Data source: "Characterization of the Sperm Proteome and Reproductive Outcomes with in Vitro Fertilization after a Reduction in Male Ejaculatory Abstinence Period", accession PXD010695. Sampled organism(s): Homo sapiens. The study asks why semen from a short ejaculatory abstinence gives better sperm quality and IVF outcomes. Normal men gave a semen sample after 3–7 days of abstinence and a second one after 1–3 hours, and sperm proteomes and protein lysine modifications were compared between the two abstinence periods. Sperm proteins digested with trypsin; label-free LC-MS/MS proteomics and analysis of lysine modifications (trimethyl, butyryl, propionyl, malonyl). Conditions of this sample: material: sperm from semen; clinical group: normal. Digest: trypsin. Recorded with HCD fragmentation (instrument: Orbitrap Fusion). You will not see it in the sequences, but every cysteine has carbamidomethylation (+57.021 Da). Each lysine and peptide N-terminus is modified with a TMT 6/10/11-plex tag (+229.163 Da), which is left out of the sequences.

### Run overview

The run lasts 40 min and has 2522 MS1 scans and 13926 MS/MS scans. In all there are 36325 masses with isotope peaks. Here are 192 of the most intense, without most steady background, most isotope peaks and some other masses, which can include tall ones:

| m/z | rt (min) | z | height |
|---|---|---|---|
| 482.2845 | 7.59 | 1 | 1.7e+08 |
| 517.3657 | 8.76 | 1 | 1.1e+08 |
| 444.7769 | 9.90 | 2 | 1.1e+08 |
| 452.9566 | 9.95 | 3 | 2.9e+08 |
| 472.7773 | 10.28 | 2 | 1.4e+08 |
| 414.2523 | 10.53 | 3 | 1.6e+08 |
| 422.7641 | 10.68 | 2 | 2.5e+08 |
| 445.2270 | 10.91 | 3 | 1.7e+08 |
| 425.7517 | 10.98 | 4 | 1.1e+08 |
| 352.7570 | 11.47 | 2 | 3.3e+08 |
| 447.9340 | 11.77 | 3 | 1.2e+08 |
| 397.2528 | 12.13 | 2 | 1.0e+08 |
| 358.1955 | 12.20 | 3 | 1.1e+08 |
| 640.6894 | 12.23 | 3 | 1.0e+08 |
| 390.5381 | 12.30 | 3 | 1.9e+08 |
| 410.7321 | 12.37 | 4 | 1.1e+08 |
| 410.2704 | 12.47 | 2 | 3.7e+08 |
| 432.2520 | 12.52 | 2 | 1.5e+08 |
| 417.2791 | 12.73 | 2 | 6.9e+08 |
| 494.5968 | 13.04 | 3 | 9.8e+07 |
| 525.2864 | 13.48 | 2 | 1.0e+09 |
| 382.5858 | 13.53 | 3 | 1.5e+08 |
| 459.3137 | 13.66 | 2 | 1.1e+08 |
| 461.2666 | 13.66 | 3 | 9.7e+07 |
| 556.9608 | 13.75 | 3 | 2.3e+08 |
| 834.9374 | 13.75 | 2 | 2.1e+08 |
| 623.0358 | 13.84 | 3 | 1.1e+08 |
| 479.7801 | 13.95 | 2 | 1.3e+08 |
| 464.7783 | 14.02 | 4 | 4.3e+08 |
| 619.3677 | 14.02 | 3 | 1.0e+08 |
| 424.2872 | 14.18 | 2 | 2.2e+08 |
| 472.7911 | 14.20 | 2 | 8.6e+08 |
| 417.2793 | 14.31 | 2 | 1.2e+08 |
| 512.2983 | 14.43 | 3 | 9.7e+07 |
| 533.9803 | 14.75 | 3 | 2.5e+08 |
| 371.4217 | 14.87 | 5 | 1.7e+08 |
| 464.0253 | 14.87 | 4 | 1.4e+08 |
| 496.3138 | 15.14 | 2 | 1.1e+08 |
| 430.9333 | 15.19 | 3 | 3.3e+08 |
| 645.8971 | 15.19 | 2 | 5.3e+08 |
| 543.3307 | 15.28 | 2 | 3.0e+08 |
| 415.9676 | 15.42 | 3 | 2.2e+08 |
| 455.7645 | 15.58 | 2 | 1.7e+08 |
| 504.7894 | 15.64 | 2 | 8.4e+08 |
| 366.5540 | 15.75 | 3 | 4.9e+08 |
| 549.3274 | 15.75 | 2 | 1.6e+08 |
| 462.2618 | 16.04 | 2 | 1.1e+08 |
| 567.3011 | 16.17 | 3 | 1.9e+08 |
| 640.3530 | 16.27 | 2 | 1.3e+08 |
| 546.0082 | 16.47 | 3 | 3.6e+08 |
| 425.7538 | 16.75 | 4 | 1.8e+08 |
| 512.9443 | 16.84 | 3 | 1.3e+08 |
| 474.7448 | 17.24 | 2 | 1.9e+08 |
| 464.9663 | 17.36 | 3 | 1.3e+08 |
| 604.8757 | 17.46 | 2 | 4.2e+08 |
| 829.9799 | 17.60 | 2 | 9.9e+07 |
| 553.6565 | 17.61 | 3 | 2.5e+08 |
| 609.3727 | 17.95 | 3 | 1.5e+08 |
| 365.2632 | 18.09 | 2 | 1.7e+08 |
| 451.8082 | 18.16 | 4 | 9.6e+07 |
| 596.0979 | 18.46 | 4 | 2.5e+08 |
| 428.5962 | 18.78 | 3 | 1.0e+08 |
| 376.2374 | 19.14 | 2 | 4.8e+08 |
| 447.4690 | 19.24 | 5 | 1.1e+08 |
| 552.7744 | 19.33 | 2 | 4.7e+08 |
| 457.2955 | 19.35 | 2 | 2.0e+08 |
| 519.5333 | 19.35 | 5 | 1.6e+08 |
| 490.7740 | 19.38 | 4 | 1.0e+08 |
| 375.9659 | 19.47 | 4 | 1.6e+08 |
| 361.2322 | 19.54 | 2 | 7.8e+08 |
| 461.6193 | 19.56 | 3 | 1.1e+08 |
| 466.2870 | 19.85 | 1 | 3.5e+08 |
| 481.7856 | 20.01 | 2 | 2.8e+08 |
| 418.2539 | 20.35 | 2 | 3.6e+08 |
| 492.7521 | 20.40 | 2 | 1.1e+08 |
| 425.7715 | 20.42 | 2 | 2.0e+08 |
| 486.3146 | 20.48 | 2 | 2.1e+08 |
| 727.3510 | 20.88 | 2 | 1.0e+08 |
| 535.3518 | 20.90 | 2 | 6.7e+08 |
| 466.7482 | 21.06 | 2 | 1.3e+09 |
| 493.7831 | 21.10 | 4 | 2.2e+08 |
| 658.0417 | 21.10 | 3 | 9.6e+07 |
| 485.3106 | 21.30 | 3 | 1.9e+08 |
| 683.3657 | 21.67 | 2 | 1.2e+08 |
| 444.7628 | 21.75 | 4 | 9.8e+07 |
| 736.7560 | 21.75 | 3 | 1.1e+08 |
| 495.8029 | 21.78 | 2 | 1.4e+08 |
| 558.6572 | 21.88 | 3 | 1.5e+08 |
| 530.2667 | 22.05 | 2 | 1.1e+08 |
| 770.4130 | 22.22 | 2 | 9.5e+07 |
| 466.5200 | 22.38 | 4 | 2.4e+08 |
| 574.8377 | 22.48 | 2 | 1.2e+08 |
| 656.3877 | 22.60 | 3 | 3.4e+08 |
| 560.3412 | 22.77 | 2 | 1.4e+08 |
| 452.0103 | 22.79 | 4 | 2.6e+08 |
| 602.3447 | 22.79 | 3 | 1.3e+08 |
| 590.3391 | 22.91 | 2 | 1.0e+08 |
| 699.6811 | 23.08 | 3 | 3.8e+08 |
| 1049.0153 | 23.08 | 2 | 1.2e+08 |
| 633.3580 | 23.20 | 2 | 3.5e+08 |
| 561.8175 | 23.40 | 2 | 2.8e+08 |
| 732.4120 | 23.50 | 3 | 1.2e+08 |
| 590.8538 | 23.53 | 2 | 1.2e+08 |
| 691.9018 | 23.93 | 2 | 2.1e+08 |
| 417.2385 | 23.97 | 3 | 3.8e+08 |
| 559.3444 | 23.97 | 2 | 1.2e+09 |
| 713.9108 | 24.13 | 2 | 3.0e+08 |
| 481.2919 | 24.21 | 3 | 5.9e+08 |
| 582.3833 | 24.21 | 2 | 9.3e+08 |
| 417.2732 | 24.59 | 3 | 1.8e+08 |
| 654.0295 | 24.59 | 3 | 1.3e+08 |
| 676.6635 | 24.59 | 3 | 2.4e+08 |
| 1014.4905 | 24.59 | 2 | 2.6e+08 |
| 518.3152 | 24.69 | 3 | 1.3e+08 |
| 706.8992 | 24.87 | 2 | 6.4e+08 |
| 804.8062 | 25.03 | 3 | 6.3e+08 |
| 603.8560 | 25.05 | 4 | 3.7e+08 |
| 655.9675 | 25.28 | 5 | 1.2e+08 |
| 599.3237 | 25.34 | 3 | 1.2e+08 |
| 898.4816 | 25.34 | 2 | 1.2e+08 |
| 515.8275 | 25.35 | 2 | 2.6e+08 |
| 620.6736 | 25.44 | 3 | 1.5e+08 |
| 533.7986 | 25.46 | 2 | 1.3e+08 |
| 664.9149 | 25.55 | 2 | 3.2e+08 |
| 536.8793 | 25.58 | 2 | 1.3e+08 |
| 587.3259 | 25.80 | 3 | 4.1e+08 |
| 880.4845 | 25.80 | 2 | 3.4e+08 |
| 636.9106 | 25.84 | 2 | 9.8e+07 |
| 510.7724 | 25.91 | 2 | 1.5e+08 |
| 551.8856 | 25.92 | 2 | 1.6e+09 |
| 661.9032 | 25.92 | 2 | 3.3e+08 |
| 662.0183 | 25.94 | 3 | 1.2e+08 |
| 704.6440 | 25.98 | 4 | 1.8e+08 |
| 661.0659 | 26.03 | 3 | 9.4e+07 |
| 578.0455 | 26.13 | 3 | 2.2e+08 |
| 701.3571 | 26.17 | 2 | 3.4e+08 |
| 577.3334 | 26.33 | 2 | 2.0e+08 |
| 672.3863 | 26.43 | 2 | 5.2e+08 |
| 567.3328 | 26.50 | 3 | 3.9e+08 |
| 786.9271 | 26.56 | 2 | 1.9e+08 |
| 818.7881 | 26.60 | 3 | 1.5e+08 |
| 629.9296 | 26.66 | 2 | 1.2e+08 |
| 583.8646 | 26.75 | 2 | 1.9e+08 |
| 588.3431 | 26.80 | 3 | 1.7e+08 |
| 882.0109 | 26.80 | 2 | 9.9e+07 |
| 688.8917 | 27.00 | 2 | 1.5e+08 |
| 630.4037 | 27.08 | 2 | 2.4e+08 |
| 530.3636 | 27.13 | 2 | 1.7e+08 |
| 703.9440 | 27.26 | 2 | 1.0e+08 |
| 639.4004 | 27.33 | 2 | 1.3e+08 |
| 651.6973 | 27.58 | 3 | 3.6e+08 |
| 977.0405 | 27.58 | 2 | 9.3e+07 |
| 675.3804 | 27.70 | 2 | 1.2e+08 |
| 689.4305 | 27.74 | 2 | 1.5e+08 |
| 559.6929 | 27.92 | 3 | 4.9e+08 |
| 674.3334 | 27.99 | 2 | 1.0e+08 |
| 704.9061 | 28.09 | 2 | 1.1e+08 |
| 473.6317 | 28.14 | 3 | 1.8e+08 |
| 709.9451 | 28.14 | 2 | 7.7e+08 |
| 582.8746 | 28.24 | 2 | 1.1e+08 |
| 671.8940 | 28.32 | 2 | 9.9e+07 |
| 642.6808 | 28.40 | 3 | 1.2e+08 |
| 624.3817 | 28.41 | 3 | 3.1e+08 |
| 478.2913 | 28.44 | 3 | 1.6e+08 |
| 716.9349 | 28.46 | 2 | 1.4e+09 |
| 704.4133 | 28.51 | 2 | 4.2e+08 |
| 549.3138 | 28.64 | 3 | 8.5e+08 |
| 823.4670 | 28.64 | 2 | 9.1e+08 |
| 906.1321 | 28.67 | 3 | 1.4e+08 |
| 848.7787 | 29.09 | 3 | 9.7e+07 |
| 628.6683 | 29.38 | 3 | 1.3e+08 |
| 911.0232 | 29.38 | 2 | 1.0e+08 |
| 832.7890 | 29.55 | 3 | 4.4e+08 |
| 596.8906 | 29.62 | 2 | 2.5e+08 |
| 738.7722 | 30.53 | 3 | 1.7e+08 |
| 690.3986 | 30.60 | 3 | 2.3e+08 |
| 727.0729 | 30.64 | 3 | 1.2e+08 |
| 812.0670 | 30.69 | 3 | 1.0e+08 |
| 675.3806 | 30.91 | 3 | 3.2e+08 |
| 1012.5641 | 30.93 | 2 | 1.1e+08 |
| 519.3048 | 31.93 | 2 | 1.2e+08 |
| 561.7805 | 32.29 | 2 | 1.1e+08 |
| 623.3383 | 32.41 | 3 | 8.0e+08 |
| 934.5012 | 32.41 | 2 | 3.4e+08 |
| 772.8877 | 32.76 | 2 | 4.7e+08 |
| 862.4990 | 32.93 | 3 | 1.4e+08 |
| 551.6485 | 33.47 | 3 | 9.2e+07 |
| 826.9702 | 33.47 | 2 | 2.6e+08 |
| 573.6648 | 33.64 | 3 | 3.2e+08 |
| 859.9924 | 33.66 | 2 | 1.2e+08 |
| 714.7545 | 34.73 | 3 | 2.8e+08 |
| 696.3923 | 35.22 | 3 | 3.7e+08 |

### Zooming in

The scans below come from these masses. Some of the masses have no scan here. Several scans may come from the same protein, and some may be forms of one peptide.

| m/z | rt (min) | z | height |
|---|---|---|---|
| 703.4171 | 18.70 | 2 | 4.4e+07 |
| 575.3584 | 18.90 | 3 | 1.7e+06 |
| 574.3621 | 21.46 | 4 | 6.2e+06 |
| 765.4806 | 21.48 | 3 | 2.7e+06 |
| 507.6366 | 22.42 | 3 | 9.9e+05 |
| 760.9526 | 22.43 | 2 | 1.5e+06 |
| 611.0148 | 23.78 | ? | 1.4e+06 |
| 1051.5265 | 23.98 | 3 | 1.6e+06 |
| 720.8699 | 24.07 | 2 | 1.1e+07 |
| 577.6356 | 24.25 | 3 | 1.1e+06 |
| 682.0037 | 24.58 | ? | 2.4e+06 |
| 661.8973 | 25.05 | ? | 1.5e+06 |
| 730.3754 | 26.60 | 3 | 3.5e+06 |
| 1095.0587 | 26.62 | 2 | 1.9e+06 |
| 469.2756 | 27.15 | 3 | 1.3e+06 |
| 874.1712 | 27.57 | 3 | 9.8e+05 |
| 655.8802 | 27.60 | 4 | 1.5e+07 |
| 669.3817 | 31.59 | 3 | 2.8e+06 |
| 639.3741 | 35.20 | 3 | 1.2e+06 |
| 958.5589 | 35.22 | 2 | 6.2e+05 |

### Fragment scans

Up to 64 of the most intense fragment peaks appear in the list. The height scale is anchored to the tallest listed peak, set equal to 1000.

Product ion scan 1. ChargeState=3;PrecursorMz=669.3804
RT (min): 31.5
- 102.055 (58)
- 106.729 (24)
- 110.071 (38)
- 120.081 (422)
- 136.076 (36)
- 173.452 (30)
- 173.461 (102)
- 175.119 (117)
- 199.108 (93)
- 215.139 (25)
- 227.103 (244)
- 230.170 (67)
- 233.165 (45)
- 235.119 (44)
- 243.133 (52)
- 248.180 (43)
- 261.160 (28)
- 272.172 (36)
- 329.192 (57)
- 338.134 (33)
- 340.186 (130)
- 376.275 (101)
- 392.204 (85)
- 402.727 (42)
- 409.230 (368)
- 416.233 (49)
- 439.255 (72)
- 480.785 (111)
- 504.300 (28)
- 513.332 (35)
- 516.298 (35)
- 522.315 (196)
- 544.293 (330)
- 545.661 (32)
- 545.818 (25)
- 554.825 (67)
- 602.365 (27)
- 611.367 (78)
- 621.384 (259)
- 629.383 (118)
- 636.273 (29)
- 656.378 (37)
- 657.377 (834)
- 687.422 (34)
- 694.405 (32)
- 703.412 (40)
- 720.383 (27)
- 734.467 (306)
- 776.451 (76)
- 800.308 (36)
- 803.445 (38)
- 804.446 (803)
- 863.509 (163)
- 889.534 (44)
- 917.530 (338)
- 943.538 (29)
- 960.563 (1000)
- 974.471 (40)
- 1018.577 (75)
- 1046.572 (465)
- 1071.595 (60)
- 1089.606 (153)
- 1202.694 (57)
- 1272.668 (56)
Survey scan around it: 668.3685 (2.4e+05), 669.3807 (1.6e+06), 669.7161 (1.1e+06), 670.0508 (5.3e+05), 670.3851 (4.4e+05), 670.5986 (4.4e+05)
Leading candidate: GEQLFLEPELVIPHR
Match confidence: high
Labelled peaks:
* 175.119 = y1
* 409.230 = y3
* 522.315 = y4
* 621.384 = y5
* 734.467 = y6
* 863.509 = y7
* 960.563 = y8
* 480.785 = y8^2
* 1089.606 = y9
* 1202.694 = y10
* 416.233 = b2
* 544.293 = b3
* 657.377 = b4
* 804.446 = b5
* 917.530 = b6
* 1046.572 = b7
* 1272.668 = b9
* 392.204 = y3-17
* 943.538 = y8-17
* 1071.595 = y9-18
* 516.298 = a3
* 629.383 = a4
* 776.451 = a5
* 889.534 = a6
* 1018.577 = a7
* 199.108 = internal-EP-28
* 215.139 = internal-LE-28
* 227.103 = internal-EP
* 233.165 = internal-LF-28
* 235.119 = internal-PH
* 243.133 = internal-LE
* 261.160 = internal-LF
* 340.186 = internal-LEP
* 439.255 = internal-PELV
* 102.055 = immonium E
* 110.071 = immonium H
* 120.081 = immonium F
* 230.170 = tag ion

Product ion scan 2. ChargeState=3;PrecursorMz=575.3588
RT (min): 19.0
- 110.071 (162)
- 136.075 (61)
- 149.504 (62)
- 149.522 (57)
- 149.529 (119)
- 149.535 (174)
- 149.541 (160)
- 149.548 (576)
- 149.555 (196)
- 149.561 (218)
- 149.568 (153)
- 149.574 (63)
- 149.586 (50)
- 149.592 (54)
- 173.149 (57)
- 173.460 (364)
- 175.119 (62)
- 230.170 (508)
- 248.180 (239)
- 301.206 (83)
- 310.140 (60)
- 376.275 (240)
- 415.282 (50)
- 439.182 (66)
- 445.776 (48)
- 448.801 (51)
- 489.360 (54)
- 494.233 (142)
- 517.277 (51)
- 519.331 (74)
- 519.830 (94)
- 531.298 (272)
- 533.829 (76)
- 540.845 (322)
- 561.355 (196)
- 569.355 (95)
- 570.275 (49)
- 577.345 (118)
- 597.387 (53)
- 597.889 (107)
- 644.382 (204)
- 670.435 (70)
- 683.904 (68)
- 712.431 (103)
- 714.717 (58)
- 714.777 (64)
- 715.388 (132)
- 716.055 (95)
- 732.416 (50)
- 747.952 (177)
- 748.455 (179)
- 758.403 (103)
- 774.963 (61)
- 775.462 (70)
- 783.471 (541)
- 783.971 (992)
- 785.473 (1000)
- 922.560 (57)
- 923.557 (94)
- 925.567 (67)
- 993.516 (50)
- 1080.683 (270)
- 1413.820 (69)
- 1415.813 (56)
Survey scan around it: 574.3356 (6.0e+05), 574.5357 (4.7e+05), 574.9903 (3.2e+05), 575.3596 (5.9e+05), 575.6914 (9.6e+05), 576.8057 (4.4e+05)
Leading candidate: ATQ(deam)IPSYKK
Match confidence: fairly high
Labelled peaks:
* 376.275 = y1
* 448.801 = y3^2
* 1080.683 = y5
* 540.845 = y5^2
* 597.387 = y6^2
* 712.431 = y8^2
* 301.206 = b1
* 531.298 = b3
* 644.382 = b4
* 569.355 = parent-18^3
* 136.075 = immonium Y
* 230.170 = tag ion

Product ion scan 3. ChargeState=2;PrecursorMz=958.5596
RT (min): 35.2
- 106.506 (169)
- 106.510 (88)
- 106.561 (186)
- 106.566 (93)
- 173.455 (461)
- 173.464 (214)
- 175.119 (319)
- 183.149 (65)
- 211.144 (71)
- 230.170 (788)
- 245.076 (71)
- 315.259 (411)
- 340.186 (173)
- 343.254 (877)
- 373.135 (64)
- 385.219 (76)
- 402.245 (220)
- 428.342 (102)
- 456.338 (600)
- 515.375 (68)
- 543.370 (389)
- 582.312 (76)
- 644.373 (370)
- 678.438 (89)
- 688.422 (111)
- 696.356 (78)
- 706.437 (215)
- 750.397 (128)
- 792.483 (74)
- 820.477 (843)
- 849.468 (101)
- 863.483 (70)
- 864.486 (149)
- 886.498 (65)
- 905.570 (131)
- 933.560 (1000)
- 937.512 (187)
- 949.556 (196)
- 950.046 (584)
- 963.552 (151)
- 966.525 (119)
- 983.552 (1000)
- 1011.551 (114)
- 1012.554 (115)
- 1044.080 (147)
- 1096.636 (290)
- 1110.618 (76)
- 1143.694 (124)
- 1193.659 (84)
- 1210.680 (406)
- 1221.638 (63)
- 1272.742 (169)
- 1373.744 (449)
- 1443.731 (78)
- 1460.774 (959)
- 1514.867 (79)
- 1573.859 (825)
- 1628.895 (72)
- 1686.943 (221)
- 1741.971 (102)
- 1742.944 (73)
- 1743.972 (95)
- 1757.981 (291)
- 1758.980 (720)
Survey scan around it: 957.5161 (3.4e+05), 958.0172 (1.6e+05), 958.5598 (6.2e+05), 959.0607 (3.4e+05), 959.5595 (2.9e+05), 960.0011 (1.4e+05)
Leading candidate: LLSYNLPLELENLR
Match confidence: high
Labelled peaks:
* 175.119 = y1
* 402.245 = y3
* 644.373 = y5
* 886.498 = y7
* 983.552 = y8
* 1096.636 = y9
* 1210.680 = y10
* 1373.744 = y11
* 1460.774 = y12
* 1573.859 = y13
* 343.254 = b1
* 456.338 = b2
* 543.370 = b3
* 706.437 = b4
* 820.477 = b5
* 933.560 = b6
* 1143.694 = b8
* 1272.742 = b9
* 1514.867 = b11
* 1628.895 = b12
* 385.219 = y3-17
* 966.525 = y8-17
* 1193.659 = y10-17
* 688.422 = b4-18
* 315.259 = a1
* 428.342 = a2
* 515.375 = a3
* 678.438 = a4
* 792.483 = a5
* 905.570 = a6
* 949.556 = parent-18^2
* 950.046 = parent-17^2
* 183.149 = internal-LP-28
* 211.144 = internal-LP
* 340.186 = internal-PLE
* 582.312 = internal-PLELE
* 696.356 = internal-PLELEN
* 230.170 = tag ion

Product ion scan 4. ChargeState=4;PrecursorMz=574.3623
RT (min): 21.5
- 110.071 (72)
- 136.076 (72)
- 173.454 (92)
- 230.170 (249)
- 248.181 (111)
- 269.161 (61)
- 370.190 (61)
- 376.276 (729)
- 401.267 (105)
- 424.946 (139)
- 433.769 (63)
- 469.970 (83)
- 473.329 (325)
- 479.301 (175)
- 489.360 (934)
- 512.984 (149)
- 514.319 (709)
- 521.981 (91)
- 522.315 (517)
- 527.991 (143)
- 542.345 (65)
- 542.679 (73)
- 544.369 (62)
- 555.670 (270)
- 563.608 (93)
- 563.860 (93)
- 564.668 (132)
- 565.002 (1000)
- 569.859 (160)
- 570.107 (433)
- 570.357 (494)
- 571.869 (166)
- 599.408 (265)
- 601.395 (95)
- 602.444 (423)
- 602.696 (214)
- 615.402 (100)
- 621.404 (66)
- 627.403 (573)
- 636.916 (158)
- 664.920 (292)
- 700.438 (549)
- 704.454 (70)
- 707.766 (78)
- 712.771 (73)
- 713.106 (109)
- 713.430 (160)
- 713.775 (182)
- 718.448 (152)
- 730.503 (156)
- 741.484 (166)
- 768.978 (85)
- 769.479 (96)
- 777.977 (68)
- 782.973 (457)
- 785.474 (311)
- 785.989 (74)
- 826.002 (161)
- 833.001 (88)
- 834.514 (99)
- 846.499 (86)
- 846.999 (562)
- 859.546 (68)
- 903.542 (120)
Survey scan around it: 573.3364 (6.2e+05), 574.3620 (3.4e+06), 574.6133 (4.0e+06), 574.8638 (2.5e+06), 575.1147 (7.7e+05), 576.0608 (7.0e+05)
Leading candidate: KKQEAYEQLLK
Match confidence: high
Labelled peaks:
* 376.276 = y1
* 489.360 = y2
* 602.444 = y3
* 730.503 = y4
* 859.546 = y5
* 601.395 = b4^2
* 401.267 = b4^3
* 636.916 = b5^2
* 424.946 = b5^3
* 718.448 = b6^2
* 479.301 = b6^3
* 782.973 = b7^2
* 522.315 = b7^3
* 846.999 = b8^2
* 565.002 = b8^3
* 903.542 = b9^2
* 602.696 = b9^3
* 569.859 = parent-18^4
* 570.107 = parent-17^4
* 136.076 = immonium Y
* 230.170 = tag ion
* 570.357 = parent-17^4 13C

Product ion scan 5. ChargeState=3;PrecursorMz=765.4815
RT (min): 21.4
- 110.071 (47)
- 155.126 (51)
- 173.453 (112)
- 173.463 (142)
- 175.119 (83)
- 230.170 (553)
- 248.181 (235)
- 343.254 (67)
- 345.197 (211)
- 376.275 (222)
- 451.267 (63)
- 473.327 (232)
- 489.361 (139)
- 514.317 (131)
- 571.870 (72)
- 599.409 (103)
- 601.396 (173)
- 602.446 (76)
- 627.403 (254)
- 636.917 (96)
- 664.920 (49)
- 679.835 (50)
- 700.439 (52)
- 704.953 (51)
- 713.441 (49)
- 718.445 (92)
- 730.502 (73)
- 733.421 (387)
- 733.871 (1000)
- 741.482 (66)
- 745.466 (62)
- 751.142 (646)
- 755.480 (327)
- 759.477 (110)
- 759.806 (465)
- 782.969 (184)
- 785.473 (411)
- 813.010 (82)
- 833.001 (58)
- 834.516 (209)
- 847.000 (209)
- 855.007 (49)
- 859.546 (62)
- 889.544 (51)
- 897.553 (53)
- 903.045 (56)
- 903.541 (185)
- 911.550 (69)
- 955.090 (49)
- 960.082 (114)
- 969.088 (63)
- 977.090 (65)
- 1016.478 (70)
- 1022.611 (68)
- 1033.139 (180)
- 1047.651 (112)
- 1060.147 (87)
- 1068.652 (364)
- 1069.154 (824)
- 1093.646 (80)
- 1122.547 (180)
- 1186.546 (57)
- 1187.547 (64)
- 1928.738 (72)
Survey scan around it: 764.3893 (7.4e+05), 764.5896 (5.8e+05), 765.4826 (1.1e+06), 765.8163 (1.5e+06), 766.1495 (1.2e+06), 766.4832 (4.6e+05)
Same neutral mass as scan 4, at another charge and at about the same time. The peaks in common include scan 4's b7^2, b8^2, b9^2, y1, y2, y3, y4 and y5.
Leading candidate: KKQEAYEQLLK
Match confidence: high
Labelled peaks:
* 376.275 = y1
* 489.361 = y2
* 602.446 = y3
* 730.502 = y4
* 859.546 = y5
* 1022.611 = y6
* 1093.646 = y7
* 601.396 = b4^2
* 636.917 = b5^2
* 718.445 = b6^2
* 782.969 = b7^2
* 847.000 = b8^2
* 903.541 = b9^2
* 960.082 = b10^2
* 759.477 = parent-18^3
* 759.806 = parent-17^3
* 230.170 = tag ion

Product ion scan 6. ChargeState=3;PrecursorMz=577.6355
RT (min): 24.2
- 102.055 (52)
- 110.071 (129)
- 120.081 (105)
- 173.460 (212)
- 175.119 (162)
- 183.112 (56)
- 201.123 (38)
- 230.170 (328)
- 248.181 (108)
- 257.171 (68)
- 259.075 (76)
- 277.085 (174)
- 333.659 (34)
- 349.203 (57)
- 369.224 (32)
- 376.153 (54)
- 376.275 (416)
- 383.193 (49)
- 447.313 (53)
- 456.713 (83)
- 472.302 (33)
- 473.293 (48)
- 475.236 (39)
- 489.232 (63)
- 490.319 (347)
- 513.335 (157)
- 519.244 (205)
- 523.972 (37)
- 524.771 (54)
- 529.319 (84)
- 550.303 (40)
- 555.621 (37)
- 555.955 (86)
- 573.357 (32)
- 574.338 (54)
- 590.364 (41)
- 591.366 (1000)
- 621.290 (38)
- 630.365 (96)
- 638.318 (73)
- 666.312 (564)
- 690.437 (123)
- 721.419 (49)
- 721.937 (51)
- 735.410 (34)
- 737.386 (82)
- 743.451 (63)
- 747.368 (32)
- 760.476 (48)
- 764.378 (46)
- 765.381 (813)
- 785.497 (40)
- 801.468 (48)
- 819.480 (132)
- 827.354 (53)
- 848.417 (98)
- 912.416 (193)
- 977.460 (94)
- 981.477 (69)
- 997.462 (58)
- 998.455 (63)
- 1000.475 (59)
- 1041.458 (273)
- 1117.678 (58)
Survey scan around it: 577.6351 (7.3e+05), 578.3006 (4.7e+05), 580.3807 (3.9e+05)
Leading candidate: CEFVM(ox)EVTNK
Match confidence: high
Labelled peaks:
* 376.275 = y1
* 490.319 = y2
* 591.366 = y3
* 690.437 = y4
* 819.480 = y5
* 519.244 = b2
* 666.312 = b3
* 765.381 = b4
* 912.416 = b5
* 1041.458 = b6
* 473.293 = y2-17
* 573.357 = y3-18
* 574.338 = y3-17
* 801.468 = y5-18
* 747.368 = b4-18
* 848.417 = b5-64
* 977.460 = b6-64
* 638.318 = a3
* 737.386 = a4
* 183.112 = internal-VT-18
* 201.123 = internal-VT
* 259.075 = internal-M(ox)E-18
* 277.085 = internal-M(ox)E
* 376.153 = internal-VM(ox)E
* 102.055 = immonium E
* 120.081 = immonium F
* 230.170 = tag ion

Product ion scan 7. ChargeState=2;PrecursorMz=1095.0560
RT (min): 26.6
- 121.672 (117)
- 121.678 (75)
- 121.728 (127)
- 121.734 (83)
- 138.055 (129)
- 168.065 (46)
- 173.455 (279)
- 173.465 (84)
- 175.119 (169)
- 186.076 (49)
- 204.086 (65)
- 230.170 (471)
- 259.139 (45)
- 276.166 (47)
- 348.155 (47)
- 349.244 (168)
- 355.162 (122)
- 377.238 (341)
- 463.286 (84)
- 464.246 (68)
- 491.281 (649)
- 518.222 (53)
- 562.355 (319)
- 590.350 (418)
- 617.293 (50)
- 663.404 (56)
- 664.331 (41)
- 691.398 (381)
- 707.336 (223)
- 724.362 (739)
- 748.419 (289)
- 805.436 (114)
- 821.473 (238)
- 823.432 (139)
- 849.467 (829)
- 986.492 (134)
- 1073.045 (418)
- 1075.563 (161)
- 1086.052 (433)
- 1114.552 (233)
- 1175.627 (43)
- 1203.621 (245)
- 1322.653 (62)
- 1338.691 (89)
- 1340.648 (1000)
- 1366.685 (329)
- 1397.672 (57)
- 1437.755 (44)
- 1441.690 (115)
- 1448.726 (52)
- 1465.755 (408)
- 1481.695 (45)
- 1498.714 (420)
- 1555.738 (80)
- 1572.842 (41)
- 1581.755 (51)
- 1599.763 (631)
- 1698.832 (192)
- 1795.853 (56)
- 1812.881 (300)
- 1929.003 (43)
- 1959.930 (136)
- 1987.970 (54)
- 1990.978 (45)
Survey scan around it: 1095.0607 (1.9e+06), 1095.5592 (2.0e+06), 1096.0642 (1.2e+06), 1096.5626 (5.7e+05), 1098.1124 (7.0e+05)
Leading candidate: FNVTGTPEQYVPYSTTR
Match confidence: high
Labelled peaks:
* 175.119 = y1
* 276.166 = y2
* 464.246 = y4
* 724.362 = y6
* 823.432 = y7
* 986.492 = y8
* 1114.552 = y9
* 1340.648 = y11
* 1441.690 = y12
* 1498.714 = y13
* 1599.763 = y14
* 1698.832 = y15
* 377.238 = b1
* 491.281 = b2
* 590.350 = b3
* 691.398 = b4
* 748.419 = b5
* 849.467 = b6
* 1075.563 = b8
* 1203.621 = b9
* 1366.685 = b10
* 1465.755 = b11
* 259.139 = y2-17
* 707.336 = y6-17
* 1481.695 = y13-17
* 1581.755 = y14-18
* 1448.726 = b11-17
* 349.244 = a1
* 463.286 = a2
* 562.355 = a3
* 663.404 = a4
* 821.473 = a6
* 1175.627 = a9
* 1338.691 = a10
* 1437.755 = a11
* 1086.052 = parent-18^2
* 348.155 = internal-PYS
* 355.162 = internal-PEQ
* 518.222 = internal-PEQY
* 617.293 = internal-PEQYV
* 230.170 = tag ion

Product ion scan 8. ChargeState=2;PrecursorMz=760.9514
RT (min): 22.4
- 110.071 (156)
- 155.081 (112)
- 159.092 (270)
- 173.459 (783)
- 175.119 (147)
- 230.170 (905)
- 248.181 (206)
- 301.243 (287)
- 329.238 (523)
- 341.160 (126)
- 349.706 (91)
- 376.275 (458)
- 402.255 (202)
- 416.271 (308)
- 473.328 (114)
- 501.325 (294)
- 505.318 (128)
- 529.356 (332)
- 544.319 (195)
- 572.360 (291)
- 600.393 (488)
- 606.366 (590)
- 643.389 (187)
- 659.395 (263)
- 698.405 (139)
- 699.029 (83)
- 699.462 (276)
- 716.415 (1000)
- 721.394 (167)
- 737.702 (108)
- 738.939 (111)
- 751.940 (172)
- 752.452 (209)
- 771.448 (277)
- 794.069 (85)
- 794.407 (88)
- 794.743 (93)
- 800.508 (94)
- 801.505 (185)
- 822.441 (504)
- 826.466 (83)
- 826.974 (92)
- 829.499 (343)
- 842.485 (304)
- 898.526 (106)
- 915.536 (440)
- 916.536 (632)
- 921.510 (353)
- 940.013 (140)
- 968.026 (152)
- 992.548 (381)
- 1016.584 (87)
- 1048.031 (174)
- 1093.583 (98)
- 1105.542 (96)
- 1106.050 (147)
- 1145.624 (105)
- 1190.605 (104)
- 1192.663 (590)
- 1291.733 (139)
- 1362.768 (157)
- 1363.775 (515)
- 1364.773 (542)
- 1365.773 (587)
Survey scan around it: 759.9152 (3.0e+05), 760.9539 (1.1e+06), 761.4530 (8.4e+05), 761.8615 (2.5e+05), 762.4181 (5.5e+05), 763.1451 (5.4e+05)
Leading candidate: VSLAVTDTEK
Match confidence: high
Labelled peaks:
* 376.275 = y1
* 505.318 = y2
* 606.366 = y3
* 721.394 = y4
* 822.441 = y5
* 921.510 = y6
* 992.548 = y7
* 1192.663 = y9
* 329.238 = b1
* 416.271 = b2
* 529.356 = b3
* 600.393 = b4
* 699.462 = b5
* 800.508 = b6
* 915.536 = b7
* 1016.584 = b8
* 1145.624 = b9
* 544.319 = y8-18^2
* 301.243 = a1
* 751.940 = parent-18^2
* 230.170 = tag ion

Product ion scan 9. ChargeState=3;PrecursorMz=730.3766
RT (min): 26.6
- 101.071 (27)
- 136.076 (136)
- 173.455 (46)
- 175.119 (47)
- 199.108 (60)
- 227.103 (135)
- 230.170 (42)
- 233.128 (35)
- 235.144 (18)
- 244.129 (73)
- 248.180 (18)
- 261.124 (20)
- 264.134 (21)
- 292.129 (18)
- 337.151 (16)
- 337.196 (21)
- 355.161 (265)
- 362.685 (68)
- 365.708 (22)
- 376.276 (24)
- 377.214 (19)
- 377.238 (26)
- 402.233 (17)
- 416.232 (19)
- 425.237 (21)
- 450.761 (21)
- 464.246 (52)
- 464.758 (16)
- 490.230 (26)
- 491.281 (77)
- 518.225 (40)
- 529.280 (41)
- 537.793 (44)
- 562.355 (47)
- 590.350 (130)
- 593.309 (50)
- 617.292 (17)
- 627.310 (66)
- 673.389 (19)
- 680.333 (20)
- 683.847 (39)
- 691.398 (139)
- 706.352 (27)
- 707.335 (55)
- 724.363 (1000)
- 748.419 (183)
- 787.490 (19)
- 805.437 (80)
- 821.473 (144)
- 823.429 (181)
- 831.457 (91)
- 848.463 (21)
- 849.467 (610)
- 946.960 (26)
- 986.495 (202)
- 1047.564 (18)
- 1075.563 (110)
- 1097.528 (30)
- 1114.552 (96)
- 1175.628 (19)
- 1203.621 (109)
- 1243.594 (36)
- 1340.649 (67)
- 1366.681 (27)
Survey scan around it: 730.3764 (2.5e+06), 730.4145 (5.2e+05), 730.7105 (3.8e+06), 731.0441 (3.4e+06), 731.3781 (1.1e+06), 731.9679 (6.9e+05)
The same neutral mass as scan 7, at another charge and at about the same time. Shared peaks include scan 7's b10, y1, y4, y6, y7, y8, y9 and y11.
Leading candidate: FNVTGTPEQYVPYSTTR
Match confidence: high
Labelled peaks:
* 175.119 = y1
* 377.214 = y3
* 464.246 = y4
* 627.310 = y5
* 724.363 = y6
* 362.685 = y6^2
* 823.429 = y7
* 986.495 = y8
* 1114.552 = y9
* 1243.594 = y10
* 1340.649 = y11
* 377.238 = b1
* 491.281 = b2
* 590.350 = b3
* 691.398 = b4
* 748.419 = b5
* 849.467 = b6
* 1075.563 = b8
* 1203.621 = b9
* 1366.681 = b10
* 706.352 = y6-18
* 707.335 = y6-17
* 1097.528 = y9-17
* 673.389 = b4-18
* 831.457 = b6-18
* 562.355 = a3
* 821.473 = a6
* 1047.564 = a8
* 1175.628 = a9
* 199.108 = internal-TP
* 227.103 = internal-PE
* 233.128 = internal-PY-28
* 261.124 = internal-PY
* 264.134 = internal-QY-28
* 292.129 = internal-QY
* 337.151 = internal-PEQ-18
* 355.161 = internal-PEQ
* 518.225 = internal-PEQY
* 617.292 = internal-PEQYV
* 101.071 = immonium Q
* 136.076 = immonium Y
* 230.170 = tag ion

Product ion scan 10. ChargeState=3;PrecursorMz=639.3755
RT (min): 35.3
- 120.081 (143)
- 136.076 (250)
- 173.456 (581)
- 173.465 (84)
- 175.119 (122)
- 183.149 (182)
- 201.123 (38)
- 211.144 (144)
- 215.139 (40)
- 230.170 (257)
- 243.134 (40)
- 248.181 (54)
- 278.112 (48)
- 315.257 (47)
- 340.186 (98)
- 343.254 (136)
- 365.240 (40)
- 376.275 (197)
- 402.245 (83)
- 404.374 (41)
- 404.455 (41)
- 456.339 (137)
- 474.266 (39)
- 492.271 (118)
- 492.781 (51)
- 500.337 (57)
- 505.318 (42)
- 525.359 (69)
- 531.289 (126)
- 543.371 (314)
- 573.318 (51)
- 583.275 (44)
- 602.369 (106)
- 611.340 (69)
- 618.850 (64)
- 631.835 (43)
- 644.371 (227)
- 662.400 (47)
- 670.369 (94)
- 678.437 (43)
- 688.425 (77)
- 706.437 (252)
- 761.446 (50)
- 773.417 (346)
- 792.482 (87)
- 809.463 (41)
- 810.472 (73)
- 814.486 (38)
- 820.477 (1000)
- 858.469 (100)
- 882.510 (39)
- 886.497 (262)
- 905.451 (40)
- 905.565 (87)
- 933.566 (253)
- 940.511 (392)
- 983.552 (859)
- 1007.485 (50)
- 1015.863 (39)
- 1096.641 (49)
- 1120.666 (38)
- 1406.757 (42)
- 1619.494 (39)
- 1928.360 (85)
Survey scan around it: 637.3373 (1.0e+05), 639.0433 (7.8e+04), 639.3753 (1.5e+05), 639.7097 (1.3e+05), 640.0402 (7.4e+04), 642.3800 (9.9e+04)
Same neutral mass as scan 3, at another charge and at about the same time. Shared peaks include scan 3's b5, b6, y1, y3, y5, y7, y8 and y9.
Leading candidate: LLSYNLPLELENLR
Match confidence: high
Labelled peaks:
* 175.119 = y1
* 402.245 = y3
* 531.289 = y4
* 644.371 = y5
* 773.417 = y6
* 886.497 = y7
* 983.552 = y8
* 1096.641 = y9
* 343.254 = b1
* 456.339 = b2
* 543.371 = b3
* 706.437 = b4
* 820.477 = b5
* 933.566 = b6
* 525.359 = b3-18
* 688.425 = b4-18
* 315.257 = a1
* 678.437 = a4
* 792.482 = a5
* 905.565 = a6
* 183.149 = internal-LP-28
* 201.123 = internal-LS
* 211.144 = internal-LP
* 215.139 = internal-LE-28
* 243.134 = internal-LE
* 278.112 = internal-YN
* 340.186 = internal-PLE
* 136.076 = immonium Y
* 230.170 = tag ion

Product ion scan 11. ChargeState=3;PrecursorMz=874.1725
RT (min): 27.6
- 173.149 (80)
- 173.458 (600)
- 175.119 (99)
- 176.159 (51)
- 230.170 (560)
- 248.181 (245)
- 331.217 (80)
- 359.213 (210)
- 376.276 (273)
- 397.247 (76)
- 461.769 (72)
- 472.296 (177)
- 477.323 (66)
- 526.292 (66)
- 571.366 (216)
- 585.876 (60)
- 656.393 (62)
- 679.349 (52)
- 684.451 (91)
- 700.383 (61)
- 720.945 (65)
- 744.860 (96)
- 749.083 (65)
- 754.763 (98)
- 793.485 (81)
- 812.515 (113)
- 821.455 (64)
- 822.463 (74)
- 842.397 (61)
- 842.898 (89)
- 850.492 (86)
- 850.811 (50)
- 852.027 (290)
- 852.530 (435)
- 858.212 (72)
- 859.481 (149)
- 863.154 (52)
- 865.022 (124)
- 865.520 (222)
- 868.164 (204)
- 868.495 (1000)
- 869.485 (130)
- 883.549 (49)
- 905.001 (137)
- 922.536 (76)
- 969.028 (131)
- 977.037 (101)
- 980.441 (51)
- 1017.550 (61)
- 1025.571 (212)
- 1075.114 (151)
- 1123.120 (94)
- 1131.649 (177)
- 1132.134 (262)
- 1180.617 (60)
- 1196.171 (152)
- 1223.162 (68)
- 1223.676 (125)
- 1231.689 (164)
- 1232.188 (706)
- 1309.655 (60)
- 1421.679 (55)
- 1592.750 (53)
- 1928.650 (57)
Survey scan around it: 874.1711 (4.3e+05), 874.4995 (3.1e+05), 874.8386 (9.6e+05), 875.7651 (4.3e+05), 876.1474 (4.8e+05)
Leading candidate: ELVLQAAKEEEENFRK
Match confidence: high
Labelled peaks:
* 376.276 = y1
* 793.485 = y4
* 397.247 = y4^2
* 922.536 = y5
* 461.769 = y5^2
* 526.292 = y6^2
* 1180.617 = y7
* 1309.655 = y8
* 869.485 = y10^2
* 905.001 = y11^2
* 969.028 = y12^2
* 1025.571 = y13^2
* 1075.114 = y14^2
* 1131.649 = y15^2
* 754.763 = y15^3
* 359.213 = b1
* 472.296 = b2
* 571.366 = b3
* 684.451 = b4
* 812.515 = b5
* 883.549 = b6
* 720.945 = b9^2
* 1123.120 = b15^2
* 331.217 = a1
* 868.164 = parent-18^3
* 868.495 = parent-17^3
* 230.170 = tag ion

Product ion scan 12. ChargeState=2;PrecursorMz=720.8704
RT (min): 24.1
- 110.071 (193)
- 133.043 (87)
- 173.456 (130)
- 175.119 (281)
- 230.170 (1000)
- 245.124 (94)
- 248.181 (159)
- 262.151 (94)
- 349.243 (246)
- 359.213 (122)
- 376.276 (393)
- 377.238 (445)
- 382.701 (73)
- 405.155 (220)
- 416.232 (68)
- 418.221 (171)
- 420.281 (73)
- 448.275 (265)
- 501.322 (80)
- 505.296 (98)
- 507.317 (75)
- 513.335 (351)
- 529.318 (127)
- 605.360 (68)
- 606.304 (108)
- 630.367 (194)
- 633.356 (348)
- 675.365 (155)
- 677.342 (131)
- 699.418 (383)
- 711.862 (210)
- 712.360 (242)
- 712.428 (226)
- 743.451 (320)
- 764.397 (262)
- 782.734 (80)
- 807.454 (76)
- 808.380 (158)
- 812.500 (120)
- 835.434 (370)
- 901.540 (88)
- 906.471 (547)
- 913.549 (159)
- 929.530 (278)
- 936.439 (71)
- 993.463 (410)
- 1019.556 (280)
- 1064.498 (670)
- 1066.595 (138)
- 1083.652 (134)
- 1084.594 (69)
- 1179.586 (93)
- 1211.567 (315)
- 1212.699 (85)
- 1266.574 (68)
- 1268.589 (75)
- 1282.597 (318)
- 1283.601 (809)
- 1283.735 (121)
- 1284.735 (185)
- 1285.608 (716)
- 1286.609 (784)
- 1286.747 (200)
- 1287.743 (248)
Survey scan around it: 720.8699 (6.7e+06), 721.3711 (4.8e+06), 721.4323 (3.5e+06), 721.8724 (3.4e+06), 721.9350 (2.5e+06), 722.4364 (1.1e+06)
Leading candidate: FAGQMAALCSR
Match confidence: high
Labelled peaks:
* 175.119 = y1
* 262.151 = y2
* 606.304 = y5
* 677.342 = y6
* 808.380 = y7
* 936.439 = y8
* 993.463 = y9
* 1064.498 = y10
* 377.238 = b1
* 448.275 = b2
* 505.296 = b3
* 633.356 = b4
* 764.397 = b5
* 835.434 = b6
* 906.471 = b7
* 1019.556 = b8
* 1179.586 = b9
* 245.124 = y2-17
* 405.155 = y3-17
* 349.243 = a1
* 420.281 = a2
* 605.360 = a4
* 711.862 = parent-18^2
* 712.360 = parent-17^2
* 133.043 = immonium C(cam)
* 230.170 = tag ion
Apparently also in the isolation window: EGLTLWHK [z=2] - y1 376.276, b2 416.232, y2 513.335, b3 529.318, b4 630.367, y3 699.418, b5 743.451, y4 812.500, y5 913.549, b6 929.530, b7 1066.595, y7 1083.652

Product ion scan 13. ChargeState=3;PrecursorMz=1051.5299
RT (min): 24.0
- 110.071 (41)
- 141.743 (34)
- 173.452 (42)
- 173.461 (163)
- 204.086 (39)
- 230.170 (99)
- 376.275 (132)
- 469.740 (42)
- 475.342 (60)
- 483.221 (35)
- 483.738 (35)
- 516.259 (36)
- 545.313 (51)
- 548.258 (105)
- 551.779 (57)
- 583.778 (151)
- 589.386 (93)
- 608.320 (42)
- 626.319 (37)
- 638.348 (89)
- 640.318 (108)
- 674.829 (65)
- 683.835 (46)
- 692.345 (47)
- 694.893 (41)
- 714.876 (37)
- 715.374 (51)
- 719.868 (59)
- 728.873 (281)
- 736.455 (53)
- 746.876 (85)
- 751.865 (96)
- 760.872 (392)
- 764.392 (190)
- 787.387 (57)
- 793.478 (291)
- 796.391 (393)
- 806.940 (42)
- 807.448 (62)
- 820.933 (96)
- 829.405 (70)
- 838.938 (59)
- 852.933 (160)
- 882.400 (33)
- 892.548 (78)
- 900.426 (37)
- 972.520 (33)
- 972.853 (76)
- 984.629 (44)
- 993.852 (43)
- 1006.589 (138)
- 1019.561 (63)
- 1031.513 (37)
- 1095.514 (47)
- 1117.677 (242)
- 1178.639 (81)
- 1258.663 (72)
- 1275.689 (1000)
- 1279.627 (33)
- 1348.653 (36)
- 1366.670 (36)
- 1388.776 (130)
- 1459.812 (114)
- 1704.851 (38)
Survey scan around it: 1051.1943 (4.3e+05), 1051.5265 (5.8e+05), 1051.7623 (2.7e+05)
Leading candidate: none found

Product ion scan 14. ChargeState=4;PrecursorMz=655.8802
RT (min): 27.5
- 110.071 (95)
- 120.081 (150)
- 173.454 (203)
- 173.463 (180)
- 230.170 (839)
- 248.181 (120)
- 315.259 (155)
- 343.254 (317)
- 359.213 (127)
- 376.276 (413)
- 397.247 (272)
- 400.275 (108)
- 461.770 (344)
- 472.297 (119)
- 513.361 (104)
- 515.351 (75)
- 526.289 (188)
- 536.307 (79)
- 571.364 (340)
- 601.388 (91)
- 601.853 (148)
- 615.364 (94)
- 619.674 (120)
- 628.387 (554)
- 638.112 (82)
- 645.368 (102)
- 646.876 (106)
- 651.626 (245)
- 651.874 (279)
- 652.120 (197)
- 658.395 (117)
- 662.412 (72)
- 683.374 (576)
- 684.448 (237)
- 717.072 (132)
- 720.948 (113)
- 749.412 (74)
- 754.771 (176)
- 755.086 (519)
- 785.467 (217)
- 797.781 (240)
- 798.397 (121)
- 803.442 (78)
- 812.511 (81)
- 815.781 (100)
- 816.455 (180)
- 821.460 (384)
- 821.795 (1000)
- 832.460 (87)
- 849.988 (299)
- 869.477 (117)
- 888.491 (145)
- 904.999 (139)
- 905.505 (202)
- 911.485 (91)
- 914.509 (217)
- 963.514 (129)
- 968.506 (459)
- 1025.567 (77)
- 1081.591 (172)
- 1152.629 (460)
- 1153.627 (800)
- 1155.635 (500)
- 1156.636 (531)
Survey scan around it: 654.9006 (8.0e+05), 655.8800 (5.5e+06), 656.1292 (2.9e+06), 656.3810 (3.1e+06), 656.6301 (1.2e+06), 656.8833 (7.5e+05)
The same neutral mass as scan 11, in a different charge state and at about the same time. Recurring here: that scan's y1, y4^2, y5^2, y6^2, y10^2, y11^2, y13^2 and y15^3.
Leading candidate: ELVLQAAKEEEENFRK
Match confidence: high
Labelled peaks:
* 376.276 = y1
* 397.247 = y4^2
* 461.770 = y5^2
* 526.289 = y6^2
* 869.477 = y10^2
* 904.999 = y11^2
* 1025.567 = y13^2
* 717.072 = y14^3
* 754.771 = y15^3
* 359.213 = b1
* 472.297 = b2
* 571.364 = b3
* 684.448 = b4
* 812.511 = b5
* 720.948 = b9^2
* 785.467 = b10^2
* 849.988 = b11^2
* 914.509 = b12^2
* 515.351 = y2-17
* 662.412 = y3-17
* 905.505 = y5-17
* 651.626 = parent-17^4
* 120.081 = immonium F
* 230.170 = tag ion
* 651.874 = parent-17^4 13C
* 652.120 = parent-17^4 13C2

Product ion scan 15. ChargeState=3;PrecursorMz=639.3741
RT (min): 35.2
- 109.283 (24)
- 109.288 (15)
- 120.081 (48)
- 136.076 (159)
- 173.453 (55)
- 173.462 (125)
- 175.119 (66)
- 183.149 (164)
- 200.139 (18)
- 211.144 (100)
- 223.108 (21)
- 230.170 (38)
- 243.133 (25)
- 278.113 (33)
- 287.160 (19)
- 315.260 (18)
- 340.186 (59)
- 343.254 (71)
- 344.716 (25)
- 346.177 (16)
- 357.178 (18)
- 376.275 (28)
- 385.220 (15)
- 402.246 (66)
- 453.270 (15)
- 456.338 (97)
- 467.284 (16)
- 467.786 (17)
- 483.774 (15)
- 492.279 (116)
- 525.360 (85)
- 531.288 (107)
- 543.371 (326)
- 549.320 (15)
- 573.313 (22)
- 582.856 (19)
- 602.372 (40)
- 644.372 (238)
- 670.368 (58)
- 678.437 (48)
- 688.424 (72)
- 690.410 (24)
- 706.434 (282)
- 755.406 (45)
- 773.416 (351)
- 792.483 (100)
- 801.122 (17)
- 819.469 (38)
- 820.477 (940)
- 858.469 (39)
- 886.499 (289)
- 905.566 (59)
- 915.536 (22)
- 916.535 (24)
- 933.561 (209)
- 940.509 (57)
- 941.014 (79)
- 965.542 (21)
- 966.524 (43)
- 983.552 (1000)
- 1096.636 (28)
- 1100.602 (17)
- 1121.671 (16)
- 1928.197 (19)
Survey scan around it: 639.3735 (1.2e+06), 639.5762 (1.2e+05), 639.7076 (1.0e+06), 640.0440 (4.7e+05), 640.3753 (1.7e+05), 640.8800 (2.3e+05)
Same neutral mass as scan 3, at another charge and at about the same time. The peaks in common include scan 3's b5, b6, y1, y3, y5, y7, y8 and y9.
Leading candidate: LLSYNLPLELENLR
Match confidence: high
Labelled peaks:
* 175.119 = y1
* 402.246 = y3
* 531.288 = y4
* 644.372 = y5
* 773.416 = y6
* 886.499 = y7
* 983.552 = y8
* 492.279 = y8^2
* 1096.636 = y9
* 343.254 = b1
* 456.338 = b2
* 543.371 = b3
* 706.434 = b4
* 820.477 = b5
* 933.561 = b6
* 385.220 = y3-17
* 755.406 = y6-18
* 965.542 = y8-18
* 966.524 = y8-17
* 525.360 = b3-18
* 688.424 = b4-18
* 916.535 = b6-17
* 315.260 = a1
* 678.437 = a4
* 792.483 = a5
* 905.566 = a6
* 183.149 = internal-LP-28
* 211.144 = internal-LP
* 243.133 = internal-LE
* 278.113 = internal-YN
* 340.186 = internal-PLE
* 357.178 = internal-LEN
* 453.270 = internal-LPLE
* 136.076 = immonium Y
* 230.170 = tag ion

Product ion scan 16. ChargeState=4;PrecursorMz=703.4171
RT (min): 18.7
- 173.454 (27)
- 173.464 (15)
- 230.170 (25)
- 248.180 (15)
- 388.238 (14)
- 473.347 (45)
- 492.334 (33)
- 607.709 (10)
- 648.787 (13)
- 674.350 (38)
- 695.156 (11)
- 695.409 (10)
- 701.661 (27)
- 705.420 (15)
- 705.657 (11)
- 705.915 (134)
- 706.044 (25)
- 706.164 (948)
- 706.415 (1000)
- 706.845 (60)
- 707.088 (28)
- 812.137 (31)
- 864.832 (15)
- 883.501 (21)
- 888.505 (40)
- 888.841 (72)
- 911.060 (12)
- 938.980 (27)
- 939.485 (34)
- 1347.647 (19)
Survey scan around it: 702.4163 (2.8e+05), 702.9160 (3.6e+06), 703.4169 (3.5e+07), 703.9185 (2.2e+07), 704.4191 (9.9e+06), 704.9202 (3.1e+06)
Leading candidate: unidentified

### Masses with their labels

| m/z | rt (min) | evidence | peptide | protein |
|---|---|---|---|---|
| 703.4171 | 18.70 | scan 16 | unassigned | - |
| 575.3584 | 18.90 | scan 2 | ATQ(deam)IPSYKK | ACP3 |
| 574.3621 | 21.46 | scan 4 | KKQEAYEQLLK | MNS1 |
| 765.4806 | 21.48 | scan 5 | KKQEAYEQLLK | MNS1 |
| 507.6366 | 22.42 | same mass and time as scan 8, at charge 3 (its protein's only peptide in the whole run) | VSLAVTDTEK | ANKRD45 (rests on one peptide) |
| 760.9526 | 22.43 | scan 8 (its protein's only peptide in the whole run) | VSLAVTDTEK | ANKRD45 (rests on one peptide) |
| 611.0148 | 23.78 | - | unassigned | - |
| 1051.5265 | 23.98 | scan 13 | unassigned | - |
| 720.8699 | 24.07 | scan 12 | FAGQMAALCSR | SMPD4 |
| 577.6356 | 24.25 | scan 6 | CEFVM(ox)EVTNK | UGP2 |
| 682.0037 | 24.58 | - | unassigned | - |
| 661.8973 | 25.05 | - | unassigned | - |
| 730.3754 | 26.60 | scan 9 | FNVTGTPEQYVPYSTTR | NDUFA12 |
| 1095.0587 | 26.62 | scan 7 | FNVTGTPEQYVPYSTTR | NDUFA12 |
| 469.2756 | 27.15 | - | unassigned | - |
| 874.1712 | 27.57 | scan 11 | ELVLQAAKEEEENFRK | MNS1 |
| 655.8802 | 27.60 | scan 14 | ELVLQAAKEEEENFRK | MNS1 |
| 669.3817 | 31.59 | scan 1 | GEQLFLEPELVIPHR | SMPD4 |
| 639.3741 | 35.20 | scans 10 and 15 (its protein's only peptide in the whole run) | LLSYNLPLELENLR | CHKA (rests on one peptide) |
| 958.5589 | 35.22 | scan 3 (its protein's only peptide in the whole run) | LLSYNLPLELENLR | CHKA (rests on one peptide) |

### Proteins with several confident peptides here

- Scans 1 and 12: 2 peptides of Sphingomyelin phosphodiesterase 4 (SMPD4, Q9NXE4). These scans cover residues 524-538 and 758-768 of its 866 residues.
- Scans 4, 5, 11 and 14: 2 peptides of Meiosis-specific nuclear structural protein 1 (MNS1, Q8NEH6). These scans cover residues 201-211 and 362-377 of its 495 residues.